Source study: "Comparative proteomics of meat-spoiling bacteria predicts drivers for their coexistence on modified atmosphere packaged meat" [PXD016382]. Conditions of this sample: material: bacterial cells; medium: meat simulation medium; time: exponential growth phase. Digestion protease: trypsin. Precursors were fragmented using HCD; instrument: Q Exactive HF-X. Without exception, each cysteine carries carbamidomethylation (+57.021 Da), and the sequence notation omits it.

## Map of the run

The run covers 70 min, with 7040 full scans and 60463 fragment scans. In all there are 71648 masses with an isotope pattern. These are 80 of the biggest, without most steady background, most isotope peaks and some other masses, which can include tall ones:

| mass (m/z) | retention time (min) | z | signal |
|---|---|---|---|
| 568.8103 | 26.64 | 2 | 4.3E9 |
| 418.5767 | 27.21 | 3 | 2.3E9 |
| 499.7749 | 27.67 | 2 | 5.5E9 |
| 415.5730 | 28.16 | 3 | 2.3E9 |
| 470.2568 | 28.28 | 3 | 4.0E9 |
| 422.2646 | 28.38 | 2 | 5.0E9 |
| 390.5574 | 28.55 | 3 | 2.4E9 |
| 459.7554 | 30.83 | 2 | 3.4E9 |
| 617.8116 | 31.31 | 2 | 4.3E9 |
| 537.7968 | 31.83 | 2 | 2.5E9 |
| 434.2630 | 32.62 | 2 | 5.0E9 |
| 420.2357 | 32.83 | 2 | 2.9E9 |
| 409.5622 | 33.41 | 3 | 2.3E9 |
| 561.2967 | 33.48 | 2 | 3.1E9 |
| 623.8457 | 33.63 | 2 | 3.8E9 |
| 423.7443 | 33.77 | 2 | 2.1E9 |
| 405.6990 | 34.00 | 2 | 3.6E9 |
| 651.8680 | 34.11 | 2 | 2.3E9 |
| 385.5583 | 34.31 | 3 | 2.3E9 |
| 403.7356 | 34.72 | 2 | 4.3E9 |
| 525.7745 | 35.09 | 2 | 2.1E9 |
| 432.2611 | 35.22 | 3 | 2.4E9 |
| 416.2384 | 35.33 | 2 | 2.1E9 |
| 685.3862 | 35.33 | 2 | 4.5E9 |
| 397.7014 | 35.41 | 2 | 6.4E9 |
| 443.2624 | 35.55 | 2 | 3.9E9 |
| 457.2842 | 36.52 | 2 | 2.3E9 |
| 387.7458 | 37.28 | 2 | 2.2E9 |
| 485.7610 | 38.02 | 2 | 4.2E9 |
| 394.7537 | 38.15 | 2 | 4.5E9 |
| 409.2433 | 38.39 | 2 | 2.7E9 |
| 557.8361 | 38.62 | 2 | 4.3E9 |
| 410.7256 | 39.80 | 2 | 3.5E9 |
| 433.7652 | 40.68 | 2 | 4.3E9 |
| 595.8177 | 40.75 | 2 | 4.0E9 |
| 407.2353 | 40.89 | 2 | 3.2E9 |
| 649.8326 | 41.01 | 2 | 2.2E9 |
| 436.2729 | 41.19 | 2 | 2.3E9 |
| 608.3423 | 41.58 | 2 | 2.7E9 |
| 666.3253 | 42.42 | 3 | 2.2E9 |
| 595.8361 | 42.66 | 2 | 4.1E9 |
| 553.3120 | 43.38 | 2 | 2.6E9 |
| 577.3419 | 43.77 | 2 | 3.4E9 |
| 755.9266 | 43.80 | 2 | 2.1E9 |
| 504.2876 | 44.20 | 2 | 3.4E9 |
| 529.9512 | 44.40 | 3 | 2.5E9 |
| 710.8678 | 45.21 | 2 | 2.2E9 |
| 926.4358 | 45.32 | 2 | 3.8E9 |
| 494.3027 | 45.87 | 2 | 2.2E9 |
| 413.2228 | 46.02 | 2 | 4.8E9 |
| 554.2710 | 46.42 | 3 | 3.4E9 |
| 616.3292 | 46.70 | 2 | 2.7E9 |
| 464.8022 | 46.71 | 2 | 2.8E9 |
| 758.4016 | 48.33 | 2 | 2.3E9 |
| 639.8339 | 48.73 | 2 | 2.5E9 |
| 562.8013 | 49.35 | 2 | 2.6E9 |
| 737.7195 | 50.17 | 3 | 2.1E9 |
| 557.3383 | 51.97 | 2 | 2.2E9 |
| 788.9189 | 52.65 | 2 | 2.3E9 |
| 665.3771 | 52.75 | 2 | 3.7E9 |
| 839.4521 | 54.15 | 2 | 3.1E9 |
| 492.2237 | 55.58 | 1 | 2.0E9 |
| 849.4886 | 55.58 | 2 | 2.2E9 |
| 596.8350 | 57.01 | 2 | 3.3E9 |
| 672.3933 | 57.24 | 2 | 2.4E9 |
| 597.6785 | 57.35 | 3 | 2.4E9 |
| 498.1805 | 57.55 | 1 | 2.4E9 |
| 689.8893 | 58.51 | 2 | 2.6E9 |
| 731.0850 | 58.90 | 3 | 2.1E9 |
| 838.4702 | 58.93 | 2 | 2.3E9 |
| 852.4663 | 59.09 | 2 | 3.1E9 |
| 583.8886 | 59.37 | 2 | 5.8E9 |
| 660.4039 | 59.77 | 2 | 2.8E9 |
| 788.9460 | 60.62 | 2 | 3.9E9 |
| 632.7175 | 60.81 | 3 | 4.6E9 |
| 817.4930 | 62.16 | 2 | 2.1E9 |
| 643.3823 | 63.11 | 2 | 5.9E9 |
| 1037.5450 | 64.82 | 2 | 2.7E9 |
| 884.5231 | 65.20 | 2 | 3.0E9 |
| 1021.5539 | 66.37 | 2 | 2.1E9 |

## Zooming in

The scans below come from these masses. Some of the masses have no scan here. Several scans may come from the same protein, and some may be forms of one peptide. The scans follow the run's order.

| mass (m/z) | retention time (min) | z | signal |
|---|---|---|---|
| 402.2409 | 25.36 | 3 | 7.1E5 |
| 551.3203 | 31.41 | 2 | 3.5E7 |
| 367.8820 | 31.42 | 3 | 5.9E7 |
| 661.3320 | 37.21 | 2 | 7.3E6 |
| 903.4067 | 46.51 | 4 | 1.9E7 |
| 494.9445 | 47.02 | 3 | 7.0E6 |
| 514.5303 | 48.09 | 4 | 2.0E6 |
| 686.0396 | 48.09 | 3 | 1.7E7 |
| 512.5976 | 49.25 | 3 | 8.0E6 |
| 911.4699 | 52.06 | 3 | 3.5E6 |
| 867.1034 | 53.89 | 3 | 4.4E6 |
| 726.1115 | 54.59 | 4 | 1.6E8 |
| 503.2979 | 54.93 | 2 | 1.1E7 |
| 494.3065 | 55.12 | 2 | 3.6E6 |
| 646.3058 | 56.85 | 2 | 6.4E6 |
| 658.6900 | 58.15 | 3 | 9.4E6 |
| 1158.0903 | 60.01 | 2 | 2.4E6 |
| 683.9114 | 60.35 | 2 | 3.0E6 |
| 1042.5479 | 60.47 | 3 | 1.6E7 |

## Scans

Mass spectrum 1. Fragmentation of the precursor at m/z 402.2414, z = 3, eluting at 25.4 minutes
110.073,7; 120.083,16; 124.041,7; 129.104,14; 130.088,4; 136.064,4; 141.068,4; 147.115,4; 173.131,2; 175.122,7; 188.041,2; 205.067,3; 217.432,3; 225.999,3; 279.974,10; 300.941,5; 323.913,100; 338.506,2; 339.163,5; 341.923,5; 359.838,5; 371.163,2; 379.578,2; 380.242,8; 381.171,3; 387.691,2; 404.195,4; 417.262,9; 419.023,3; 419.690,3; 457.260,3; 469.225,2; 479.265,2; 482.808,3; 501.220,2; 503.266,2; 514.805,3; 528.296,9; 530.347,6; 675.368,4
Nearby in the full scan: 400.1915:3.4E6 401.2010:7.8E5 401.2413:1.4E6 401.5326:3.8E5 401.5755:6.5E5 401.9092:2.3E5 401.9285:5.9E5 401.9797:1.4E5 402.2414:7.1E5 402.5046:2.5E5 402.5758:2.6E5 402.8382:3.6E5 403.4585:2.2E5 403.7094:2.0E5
Ions assigned:
175.122: y1
417.262: y3
530.347: y4
457.260: b4
528.296: b5
675.368: b6
120.083: imm(F)
Candidate peptides:
1) RQATAFINKR: very strong

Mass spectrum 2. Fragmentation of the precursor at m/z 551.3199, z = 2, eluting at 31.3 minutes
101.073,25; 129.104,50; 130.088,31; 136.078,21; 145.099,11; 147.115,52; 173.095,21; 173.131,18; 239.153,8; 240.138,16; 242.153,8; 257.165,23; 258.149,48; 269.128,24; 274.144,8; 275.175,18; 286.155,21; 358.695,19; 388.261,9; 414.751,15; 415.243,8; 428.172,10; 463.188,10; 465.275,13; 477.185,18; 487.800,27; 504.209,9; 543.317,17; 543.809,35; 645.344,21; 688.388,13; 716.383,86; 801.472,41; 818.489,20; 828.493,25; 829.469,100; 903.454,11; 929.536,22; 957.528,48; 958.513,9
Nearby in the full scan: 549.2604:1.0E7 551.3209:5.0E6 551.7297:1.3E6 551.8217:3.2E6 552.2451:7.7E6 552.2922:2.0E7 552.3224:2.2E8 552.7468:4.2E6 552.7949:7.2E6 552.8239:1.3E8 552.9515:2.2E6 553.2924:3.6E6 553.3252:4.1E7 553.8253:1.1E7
Ions assigned:
147.115: y1
828.493: y7
414.751: y7^2+
929.536: y8
465.275: y8^2+
173.095: b2
274.144: b3
129.104: y1-18
130.088: y1-17
258.149: y2-18
145.099: a2
Candidate peptides:
1) TATPLDKVEK: strong

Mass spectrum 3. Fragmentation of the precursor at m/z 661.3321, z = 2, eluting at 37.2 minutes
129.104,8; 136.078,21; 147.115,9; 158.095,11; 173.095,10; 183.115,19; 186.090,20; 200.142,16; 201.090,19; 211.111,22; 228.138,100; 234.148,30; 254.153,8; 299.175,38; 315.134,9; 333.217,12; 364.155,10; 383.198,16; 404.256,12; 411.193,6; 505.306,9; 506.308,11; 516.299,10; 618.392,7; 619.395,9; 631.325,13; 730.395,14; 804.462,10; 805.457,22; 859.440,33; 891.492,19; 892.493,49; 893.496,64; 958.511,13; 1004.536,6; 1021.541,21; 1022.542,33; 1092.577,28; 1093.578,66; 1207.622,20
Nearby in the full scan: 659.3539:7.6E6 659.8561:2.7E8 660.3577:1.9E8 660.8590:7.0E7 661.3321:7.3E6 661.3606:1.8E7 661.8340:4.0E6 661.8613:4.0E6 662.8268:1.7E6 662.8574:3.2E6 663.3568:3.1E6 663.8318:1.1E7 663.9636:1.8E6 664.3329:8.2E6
Ions assigned:
516.299: y5
631.325: y6
730.395: y7
859.440: y8
958.511: y9
201.090: b2
364.155: b3
158.095: y1-17
173.095: a2
136.078: imm(Y)
Candidate peptides:
1) EAYVEVDQGGVR: very strong
Likely interfering peptide: INAESGELTAVSK (2+), giving y1 147.115, b2 228.138, y2 234.148, b3 299.175, y3 333.217, y4 404.256, y5 505.306, y6 618.392, y8 804.462, y9 891.492

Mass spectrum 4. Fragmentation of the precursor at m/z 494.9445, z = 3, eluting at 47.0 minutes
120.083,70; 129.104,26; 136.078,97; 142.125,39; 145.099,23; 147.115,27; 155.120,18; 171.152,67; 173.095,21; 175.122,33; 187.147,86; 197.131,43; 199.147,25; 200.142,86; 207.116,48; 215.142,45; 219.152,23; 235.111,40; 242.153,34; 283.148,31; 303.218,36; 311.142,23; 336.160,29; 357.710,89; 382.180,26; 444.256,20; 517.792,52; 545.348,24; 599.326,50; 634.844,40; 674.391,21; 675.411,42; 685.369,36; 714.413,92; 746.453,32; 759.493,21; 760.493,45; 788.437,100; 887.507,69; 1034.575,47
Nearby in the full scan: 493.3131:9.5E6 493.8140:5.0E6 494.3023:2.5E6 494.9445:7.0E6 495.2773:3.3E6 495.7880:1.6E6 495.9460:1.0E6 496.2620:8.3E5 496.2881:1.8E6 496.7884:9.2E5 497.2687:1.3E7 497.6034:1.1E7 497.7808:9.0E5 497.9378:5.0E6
Ions assigned:
175.122: y1
303.218: y2
545.348: y4
674.391: y5
788.437: y6
887.507: y7
444.256: y7^2+
1034.575: y8
517.792: y8^2+
599.326: y9^2+
634.844: y10^2+
685.369: y11^2+
215.142: b2
197.131: b2-18
187.147: a2
145.099: internal TA-28
173.095: internal TA
207.116: internal AY-28
235.111: internal AY
283.148: internal YF-28
311.142: internal YF
336.160: internal TAY
382.180: internal AYF
120.083: imm(F)
136.078: imm(Y)
Candidate peptides:
1) ITAYFVNEIEKR: very strong

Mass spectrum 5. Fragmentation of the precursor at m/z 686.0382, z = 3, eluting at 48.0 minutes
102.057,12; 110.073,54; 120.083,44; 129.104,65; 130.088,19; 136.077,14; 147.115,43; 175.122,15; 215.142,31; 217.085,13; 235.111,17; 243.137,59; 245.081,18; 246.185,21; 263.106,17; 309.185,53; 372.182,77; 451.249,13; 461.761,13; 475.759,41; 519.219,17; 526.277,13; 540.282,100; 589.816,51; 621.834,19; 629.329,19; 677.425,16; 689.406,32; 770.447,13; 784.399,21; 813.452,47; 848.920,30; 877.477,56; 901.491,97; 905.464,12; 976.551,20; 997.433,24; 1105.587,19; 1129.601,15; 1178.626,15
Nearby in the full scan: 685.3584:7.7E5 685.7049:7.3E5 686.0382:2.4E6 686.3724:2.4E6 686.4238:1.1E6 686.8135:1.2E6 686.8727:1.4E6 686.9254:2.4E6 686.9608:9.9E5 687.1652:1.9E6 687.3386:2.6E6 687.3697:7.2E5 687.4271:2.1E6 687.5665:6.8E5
Ions assigned:
147.115: y1
246.185: y2
309.185: y5^2+
877.477: y7
976.551: y8
1105.587: y9
621.834: y10^2+
629.329: b7
813.452: b9
475.759: b10^2+
540.282: b11^2+
1178.626: b12
589.816: b12^2+
784.399: b15^2+
848.920: b16^2+
905.464: b17^2+
129.104: y1-18
130.088: y1-17
215.142: internal EL-28
243.137: internal EL
372.182: internal EEL
519.219: internal PYEE
102.057: imm(E)
110.073: imm(H)
136.077: imm(Y)
Candidate peptides:
1) RGAVGGMLAHEVPYEELVK with an M+1 precursor: very strong

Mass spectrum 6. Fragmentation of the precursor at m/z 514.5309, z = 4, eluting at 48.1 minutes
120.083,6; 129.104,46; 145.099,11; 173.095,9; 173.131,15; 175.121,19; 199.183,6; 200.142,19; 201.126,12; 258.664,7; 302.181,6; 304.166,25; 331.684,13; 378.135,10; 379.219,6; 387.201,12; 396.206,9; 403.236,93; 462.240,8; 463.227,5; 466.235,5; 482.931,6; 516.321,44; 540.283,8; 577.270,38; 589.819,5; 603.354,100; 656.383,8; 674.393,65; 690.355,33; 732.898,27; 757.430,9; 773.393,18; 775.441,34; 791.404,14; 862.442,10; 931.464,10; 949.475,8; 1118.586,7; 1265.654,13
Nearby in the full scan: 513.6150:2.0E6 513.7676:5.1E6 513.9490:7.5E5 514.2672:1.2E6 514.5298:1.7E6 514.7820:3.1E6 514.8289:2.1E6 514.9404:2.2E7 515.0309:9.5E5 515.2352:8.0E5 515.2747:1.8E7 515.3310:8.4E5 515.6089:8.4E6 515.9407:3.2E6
Ions assigned: no ion series assigned
Candidate peptides: no reliable match

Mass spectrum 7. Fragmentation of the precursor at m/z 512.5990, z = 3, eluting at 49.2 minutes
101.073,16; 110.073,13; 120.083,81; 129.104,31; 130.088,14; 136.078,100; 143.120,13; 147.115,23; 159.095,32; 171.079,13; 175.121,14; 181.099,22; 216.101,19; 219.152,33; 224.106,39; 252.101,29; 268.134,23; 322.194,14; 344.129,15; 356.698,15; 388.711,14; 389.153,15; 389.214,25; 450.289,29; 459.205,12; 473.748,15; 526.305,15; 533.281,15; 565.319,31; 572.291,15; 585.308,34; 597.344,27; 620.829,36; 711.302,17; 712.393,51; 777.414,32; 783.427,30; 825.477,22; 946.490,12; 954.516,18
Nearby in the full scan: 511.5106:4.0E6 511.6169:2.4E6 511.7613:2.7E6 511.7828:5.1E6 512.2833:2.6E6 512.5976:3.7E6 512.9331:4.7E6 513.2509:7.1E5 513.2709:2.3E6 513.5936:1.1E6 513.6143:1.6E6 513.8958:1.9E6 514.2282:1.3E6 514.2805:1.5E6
Ions assigned:
147.115: y1
526.305: y4
597.344: y5
783.427: y6
946.490: y7
473.748: y7^2+
129.104: y1-18
130.088: y1-17
389.153: b3-17
459.205: b4-18
572.291: b5-18
101.073: a1
110.073: imm(H)
136.078: imm(Y)
159.095: imm(W)
Candidate peptides:
1) QNYALYWAHEIK: strong

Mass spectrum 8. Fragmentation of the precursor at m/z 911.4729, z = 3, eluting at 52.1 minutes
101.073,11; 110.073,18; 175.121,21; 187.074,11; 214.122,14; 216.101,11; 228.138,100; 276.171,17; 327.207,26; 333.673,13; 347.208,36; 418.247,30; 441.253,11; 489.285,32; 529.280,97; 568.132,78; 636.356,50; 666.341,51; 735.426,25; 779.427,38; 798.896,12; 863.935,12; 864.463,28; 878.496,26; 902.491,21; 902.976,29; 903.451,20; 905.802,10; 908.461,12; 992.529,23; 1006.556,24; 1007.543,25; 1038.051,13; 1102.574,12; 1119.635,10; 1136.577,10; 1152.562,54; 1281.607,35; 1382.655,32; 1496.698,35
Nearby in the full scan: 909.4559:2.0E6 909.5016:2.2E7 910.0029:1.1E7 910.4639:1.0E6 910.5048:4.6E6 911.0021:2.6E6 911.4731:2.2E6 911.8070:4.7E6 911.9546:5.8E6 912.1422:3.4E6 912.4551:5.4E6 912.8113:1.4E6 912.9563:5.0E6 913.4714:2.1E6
Ions assigned:
175.121: y1
529.280: y4
666.341: y5
333.673: y5^2+
779.427: y6
878.496: y7
1006.556: y8
1119.635: y9
1038.051: y17^2+
187.074: b2
908.461: b8
1136.577: b10
863.935: b15^2+
1102.574: b19^2+
905.802: precursor-17^3+
101.073: imm(Q)
110.073: imm(H)
Candidate peptides:
1) GELTEQHLVEFDSQLQVLHPQER: very strong
Likely interfering peptide: INVNTECQEVFAAATR (2+), giving b2 228.138, y2 276.171, b3 327.207, y3 347.208, y4 418.247, b4 441.253, y5 489.285, y6 636.356, y7 735.426, y8 864.463, y9 992.529, y10 1152.562, y11 1281.607, y12 1382.655, y13 1496.698

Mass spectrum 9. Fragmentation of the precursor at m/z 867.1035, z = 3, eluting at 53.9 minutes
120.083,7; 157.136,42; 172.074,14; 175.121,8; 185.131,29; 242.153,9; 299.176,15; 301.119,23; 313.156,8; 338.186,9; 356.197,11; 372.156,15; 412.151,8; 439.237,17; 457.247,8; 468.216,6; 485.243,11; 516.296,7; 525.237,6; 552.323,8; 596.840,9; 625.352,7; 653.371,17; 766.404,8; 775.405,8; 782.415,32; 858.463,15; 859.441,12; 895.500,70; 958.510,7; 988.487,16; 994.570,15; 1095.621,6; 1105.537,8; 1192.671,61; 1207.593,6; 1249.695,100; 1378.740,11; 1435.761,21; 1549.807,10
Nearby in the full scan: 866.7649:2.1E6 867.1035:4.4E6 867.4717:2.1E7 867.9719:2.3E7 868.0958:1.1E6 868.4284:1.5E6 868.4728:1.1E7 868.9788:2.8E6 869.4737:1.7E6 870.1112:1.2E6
Ions assigned:
175.121: y1
516.296: y5
859.441: y8
958.510: y9
988.487: y18^2+
1105.537: y20^2+
1207.593: y22^2+
185.131: b2
242.153: b3
157.136: a2
301.119: internal DNA
120.083: imm(F)
Candidate peptides:
1) ALGFSFPDNAEKEAYVEVDQGGVR with an M+1 precursor: strong

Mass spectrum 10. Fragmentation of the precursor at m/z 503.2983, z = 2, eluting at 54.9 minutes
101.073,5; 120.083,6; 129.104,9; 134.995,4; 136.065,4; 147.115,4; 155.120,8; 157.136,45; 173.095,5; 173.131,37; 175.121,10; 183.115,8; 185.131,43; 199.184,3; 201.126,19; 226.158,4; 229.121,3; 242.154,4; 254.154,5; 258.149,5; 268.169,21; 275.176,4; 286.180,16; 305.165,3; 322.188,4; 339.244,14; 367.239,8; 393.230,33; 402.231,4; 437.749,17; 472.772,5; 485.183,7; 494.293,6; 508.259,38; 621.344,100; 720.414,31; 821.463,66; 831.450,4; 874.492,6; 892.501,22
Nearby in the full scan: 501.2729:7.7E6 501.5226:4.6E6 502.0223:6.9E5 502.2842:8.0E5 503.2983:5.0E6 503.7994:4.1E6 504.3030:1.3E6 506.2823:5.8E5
Ions assigned:
175.121: y1
322.188: y2
393.230: y3
508.259: y4
621.344: y5
720.414: y6
821.463: y7
892.501: y8
185.131: b2
286.180: b3
305.165: y2-17
402.231: y7-18^2+
874.492: y8-18
437.749: y8-18^2+
268.169: b3-18
367.239: b4-18
157.136: a2
494.293: precursor-18^2+
173.095: internal AT
173.131: internal TV-28
183.115: internal TV-18
201.126: internal TV
229.121: internal LD
120.083: imm(F)
Candidate peptides:
1) LATVLDAFR: very strong

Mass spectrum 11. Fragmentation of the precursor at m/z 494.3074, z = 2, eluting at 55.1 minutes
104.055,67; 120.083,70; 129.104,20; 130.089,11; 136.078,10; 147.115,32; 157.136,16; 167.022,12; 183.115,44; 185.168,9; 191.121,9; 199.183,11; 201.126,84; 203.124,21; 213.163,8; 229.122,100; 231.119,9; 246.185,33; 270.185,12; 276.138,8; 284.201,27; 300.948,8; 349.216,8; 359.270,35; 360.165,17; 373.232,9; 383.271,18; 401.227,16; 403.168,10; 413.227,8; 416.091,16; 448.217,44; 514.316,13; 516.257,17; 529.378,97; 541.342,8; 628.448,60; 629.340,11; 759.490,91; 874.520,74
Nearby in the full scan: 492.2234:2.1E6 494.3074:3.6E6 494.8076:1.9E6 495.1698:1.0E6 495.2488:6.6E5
Ions assigned:
147.115: y1
246.185: y2
359.270: y3
529.378: y5
628.448: y6
759.490: y7
874.520: y8
229.122: b2
360.165: b3
516.257: b5
629.340: b6
129.104: y1-18
130.089: y1-17
201.126: a2
185.168: internal IV-28
203.124: internal MV-28
213.163: internal IV
231.119: internal MV
270.185: internal VGI
284.201: internal GII
383.271: internal VGII
401.227: internal MVGI
403.168: internal DMVG
104.055: imm(M)
Candidate peptides:
1) LDMVGIIVK: very strong

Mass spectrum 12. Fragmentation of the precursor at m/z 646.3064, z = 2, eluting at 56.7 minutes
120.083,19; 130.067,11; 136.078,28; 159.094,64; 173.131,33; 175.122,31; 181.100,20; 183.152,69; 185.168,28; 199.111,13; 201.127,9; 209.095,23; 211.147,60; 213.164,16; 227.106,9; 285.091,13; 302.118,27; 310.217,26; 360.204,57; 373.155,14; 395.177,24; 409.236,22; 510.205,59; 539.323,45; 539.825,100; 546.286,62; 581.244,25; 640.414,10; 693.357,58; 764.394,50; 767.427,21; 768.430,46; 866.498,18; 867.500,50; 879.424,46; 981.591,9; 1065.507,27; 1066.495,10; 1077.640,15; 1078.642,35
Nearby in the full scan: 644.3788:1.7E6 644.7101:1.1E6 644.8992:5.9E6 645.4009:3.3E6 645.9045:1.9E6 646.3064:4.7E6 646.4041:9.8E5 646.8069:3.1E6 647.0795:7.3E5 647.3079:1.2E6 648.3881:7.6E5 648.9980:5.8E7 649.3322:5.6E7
Ions assigned:
175.122: y1
360.204: y3
546.286: y4
693.357: y5
764.394: y6
879.424: y7
1065.507: y8
227.106: b2
209.095: b2-18
395.177: b3-18
510.205: b4-18
581.244: b5-18
199.111: a2
302.118: internal WD
373.155: internal WDA
120.083: imm(F)
159.094: imm(W)
Candidate peptides:
1) EPWDAFWGQR: very strong

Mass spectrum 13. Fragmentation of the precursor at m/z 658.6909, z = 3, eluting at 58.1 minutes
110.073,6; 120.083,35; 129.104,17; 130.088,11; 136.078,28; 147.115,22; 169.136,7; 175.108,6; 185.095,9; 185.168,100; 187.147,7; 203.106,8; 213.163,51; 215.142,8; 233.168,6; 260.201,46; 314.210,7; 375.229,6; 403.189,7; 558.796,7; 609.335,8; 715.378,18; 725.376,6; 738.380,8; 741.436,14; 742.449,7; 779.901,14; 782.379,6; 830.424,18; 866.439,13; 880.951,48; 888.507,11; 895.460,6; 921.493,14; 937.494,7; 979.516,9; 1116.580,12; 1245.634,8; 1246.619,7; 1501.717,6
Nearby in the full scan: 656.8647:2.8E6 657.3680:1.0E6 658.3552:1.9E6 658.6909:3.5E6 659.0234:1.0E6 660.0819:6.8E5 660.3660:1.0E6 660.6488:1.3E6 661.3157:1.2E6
Ions assigned:
147.115: y1
260.201: y2
375.229: y3
609.335: y5
738.380: y6
866.439: y7
979.516: y8
1116.580: y9
558.796: y9^2+
1245.634: y10
715.378: y12^2+
779.901: y13^2+
830.424: y14^2+
880.951: y15^2+
937.494: y16^2+
213.163: b2
314.210: b3
129.104: y1-18
130.088: y1-17
185.168: a2
175.108: internal TT-28
185.095: internal TT-18
187.147: internal LT-28
203.106: internal TT
215.142: internal LT
403.189: internal TTEA
110.073: imm(H)
120.083: imm(F)
Candidate peptides:
1) VLTTEALEHIQESFDLK with an M+1 precursor: very strong

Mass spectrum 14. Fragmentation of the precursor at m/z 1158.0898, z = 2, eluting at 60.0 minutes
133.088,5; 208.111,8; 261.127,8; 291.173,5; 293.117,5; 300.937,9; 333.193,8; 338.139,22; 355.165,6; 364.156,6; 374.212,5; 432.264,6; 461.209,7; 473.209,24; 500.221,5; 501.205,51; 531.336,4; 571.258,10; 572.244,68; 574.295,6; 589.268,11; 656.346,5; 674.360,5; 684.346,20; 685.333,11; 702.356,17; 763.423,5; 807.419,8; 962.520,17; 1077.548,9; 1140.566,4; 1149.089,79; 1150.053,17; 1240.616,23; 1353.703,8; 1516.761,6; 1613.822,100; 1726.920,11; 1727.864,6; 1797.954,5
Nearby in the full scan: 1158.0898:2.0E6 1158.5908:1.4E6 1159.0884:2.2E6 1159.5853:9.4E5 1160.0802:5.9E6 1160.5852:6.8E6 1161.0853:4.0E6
Ions assigned:
333.193: y3
432.264: y4
531.336: y5
763.423: y7
962.520: y9
1077.548: y10
1240.616: y11
1353.703: y12
1516.761: y13
1613.822: y14
807.419: y14^2+
1726.920: y15
1797.954: y16
355.165: b3
589.268: b5
702.356: b6
208.111: b2-18
338.139: b3-17
500.221: b4-18
501.205: b4-17
571.258: b5-18
572.244: b5-17
684.346: b6-18
685.333: b6-17
674.360: a6
1149.089: precursor-18^2+
261.127: internal PY
293.117: internal EY
364.156: internal EYA
374.212: internal LPY
461.209: internal PEYA
574.295: internal PEYAL
Candidate peptides:
1) QPEYALPYIYDAQTMVVSAR: very strong

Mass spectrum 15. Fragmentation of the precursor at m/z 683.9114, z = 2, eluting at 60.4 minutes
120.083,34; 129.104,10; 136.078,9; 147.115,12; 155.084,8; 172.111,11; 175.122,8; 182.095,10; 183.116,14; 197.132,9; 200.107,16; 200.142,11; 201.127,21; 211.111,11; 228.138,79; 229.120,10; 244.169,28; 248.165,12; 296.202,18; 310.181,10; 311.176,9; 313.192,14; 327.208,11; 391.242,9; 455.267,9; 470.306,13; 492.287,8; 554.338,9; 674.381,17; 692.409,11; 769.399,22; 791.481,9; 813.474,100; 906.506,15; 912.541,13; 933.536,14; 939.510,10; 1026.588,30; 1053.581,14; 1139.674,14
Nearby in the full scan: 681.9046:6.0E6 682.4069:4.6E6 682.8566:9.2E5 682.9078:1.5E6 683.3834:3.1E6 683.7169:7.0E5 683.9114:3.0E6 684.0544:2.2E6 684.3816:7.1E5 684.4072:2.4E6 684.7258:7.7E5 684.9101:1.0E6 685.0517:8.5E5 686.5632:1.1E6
Ions assigned:
175.122: y1
813.474: y6
912.541: y7
1026.588: y8
1139.674: y9
228.138: b2
455.267: b4
554.338: b5
211.111: b2-17
200.142: a2
197.132: internal VP
311.176: internal NVP
327.208: internal INV
Candidate peptides:
1) LNINVPEIWIR: strong
Likely interfering peptide: QALFDVSLTFPK (2+), giving y1 147.115, b2 200.107, y2 244.169, b3 313.192, y3 391.242, y4 492.287, y6 692.409, y7 791.481, y8 906.506, y9 1053.581

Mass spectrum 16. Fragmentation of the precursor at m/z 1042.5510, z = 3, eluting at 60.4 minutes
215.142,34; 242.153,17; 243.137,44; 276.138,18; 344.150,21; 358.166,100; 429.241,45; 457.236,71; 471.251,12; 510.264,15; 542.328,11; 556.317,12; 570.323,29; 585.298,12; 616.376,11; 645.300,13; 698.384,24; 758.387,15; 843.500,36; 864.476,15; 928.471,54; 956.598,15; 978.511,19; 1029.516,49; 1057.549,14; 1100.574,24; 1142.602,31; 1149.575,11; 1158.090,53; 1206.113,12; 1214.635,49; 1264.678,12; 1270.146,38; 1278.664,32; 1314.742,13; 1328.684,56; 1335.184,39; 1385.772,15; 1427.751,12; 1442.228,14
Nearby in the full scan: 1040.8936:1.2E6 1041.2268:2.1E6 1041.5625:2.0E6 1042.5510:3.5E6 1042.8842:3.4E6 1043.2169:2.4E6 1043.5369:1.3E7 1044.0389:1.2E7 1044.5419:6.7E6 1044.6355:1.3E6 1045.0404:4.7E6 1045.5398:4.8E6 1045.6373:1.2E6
Ions assigned:
616.376: y5
843.500: y7
956.598: y8
1314.742: y11
1385.772: y12
1100.574: y20^2+
1158.090: y21^2+
1214.635: y22^2+
1278.664: y23^2+
1335.184: y24^2+
1442.228: y26^2+
243.137: b2
358.166: b3
457.236: b4
570.323: b5
698.384: b6
1149.575: y21-17^2+
1206.113: y22-17^2+
1270.146: y23-17^2+
215.142: a2
429.241: a4
542.328: a5
242.153: internal LQ
344.150: internal EDV
Candidate peptides:
1) IEDVLQIDSSNAGHNFATEQINLNELLK: strong
Likely interfering peptide: ELGIDMVWLTPM(ox)QPSPQK (2+), giving y5 556.317, b7 758.387, y8 928.471, y9 1029.516, b9 1057.549, y10 1142.602, y11 1328.684, y12 1427.751

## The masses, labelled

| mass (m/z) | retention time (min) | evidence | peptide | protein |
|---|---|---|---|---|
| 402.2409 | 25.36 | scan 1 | RQATAFINKR | histidine kinase (A0A1D2KC60) |
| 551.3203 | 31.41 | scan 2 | TATPLDKVEK | Uncharacterized protein (A0A1D2LGU7) |
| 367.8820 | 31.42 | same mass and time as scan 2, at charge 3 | TATPLDKVEK | Uncharacterized protein (A0A1D2LGU7) |
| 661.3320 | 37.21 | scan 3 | EAYVEVDQGGVR | Glyoxalase (A0A1D2KG62) |
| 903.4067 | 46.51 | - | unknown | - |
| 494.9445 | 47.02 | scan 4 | ITAYFVNEIEKR | ylqD |
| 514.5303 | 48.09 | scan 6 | unknown | - |
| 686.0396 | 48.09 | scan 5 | RGAVGGMLAHEVPYEELVK with an M+1 precursor | yrrN |
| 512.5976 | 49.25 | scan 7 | QNYALYWAHEIK | histidine kinase (A0A1D2KC60) |
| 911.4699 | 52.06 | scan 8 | GELTEQHLVEFDSQLQVLHPQER | yrrN |
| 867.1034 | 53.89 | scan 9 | ALGFSFPDNAEKEAYVEVDQGGVR with an M+1 precursor | Glyoxalase (A0A1D2KG62) |
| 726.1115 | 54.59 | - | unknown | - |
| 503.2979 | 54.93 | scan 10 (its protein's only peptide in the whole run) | LATVLDAFR | Sialate O-acetylesterase (A0A1D2LYL3) (rests on one peptide) |
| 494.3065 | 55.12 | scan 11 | LDMVGIIVK | Glyoxalase (A0A1D2KG62) |
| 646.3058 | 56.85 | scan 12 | EPWDAFWGQR | Glyoxalase (A0A1D2KG62) |
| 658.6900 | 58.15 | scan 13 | VLTTEALEHIQESFDLK with an M+1 precursor | ylqD |
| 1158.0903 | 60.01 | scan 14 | QPEYALPYIYDAQTMVVSAR | yrrN |
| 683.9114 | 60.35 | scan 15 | LNINVPEIWIR | histidine kinase (A0A1D2KC60) |
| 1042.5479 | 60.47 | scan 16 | IEDVLQIDSSNAGHNFATEQINLNELLK | Uncharacterized protein (A0A1D2LGU7) |

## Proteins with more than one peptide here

- Scans 1, 7 and 15: 3 peptides of histidine kinase (BTBSAS_10289, A0A1D2KC60). These scans cover residues 123-134, 203-212 and 215-225 of its 348 residues.
- Scans 2 and 16: 2 peptides of Uncharacterized protein (BTBSAS_100086, A0A1D2LGU7). These scans cover residues 55-82 and 102-111 of its 120 residues.
- Scans 3, 9, 11 and 12: 4 peptides of Glyoxalase (BTBSAS_50137, A0A1D2KG62). These scans cover residues 3-11, 22-45 and 98-107 of its 126 residues.
- Scans 4 and 13: 2 peptides of YlqD protein (ylqD, A0A1D2KR86). These scans cover residues 12-28 and 57-68 of its 130 residues.
- Scans 5, 8 and 14: 3 peptides of Peptidase U32 (yrrN, A0A1D2L7X8). These scans cover residues 103-122, 130-148 and 269-291 of its 306 residues.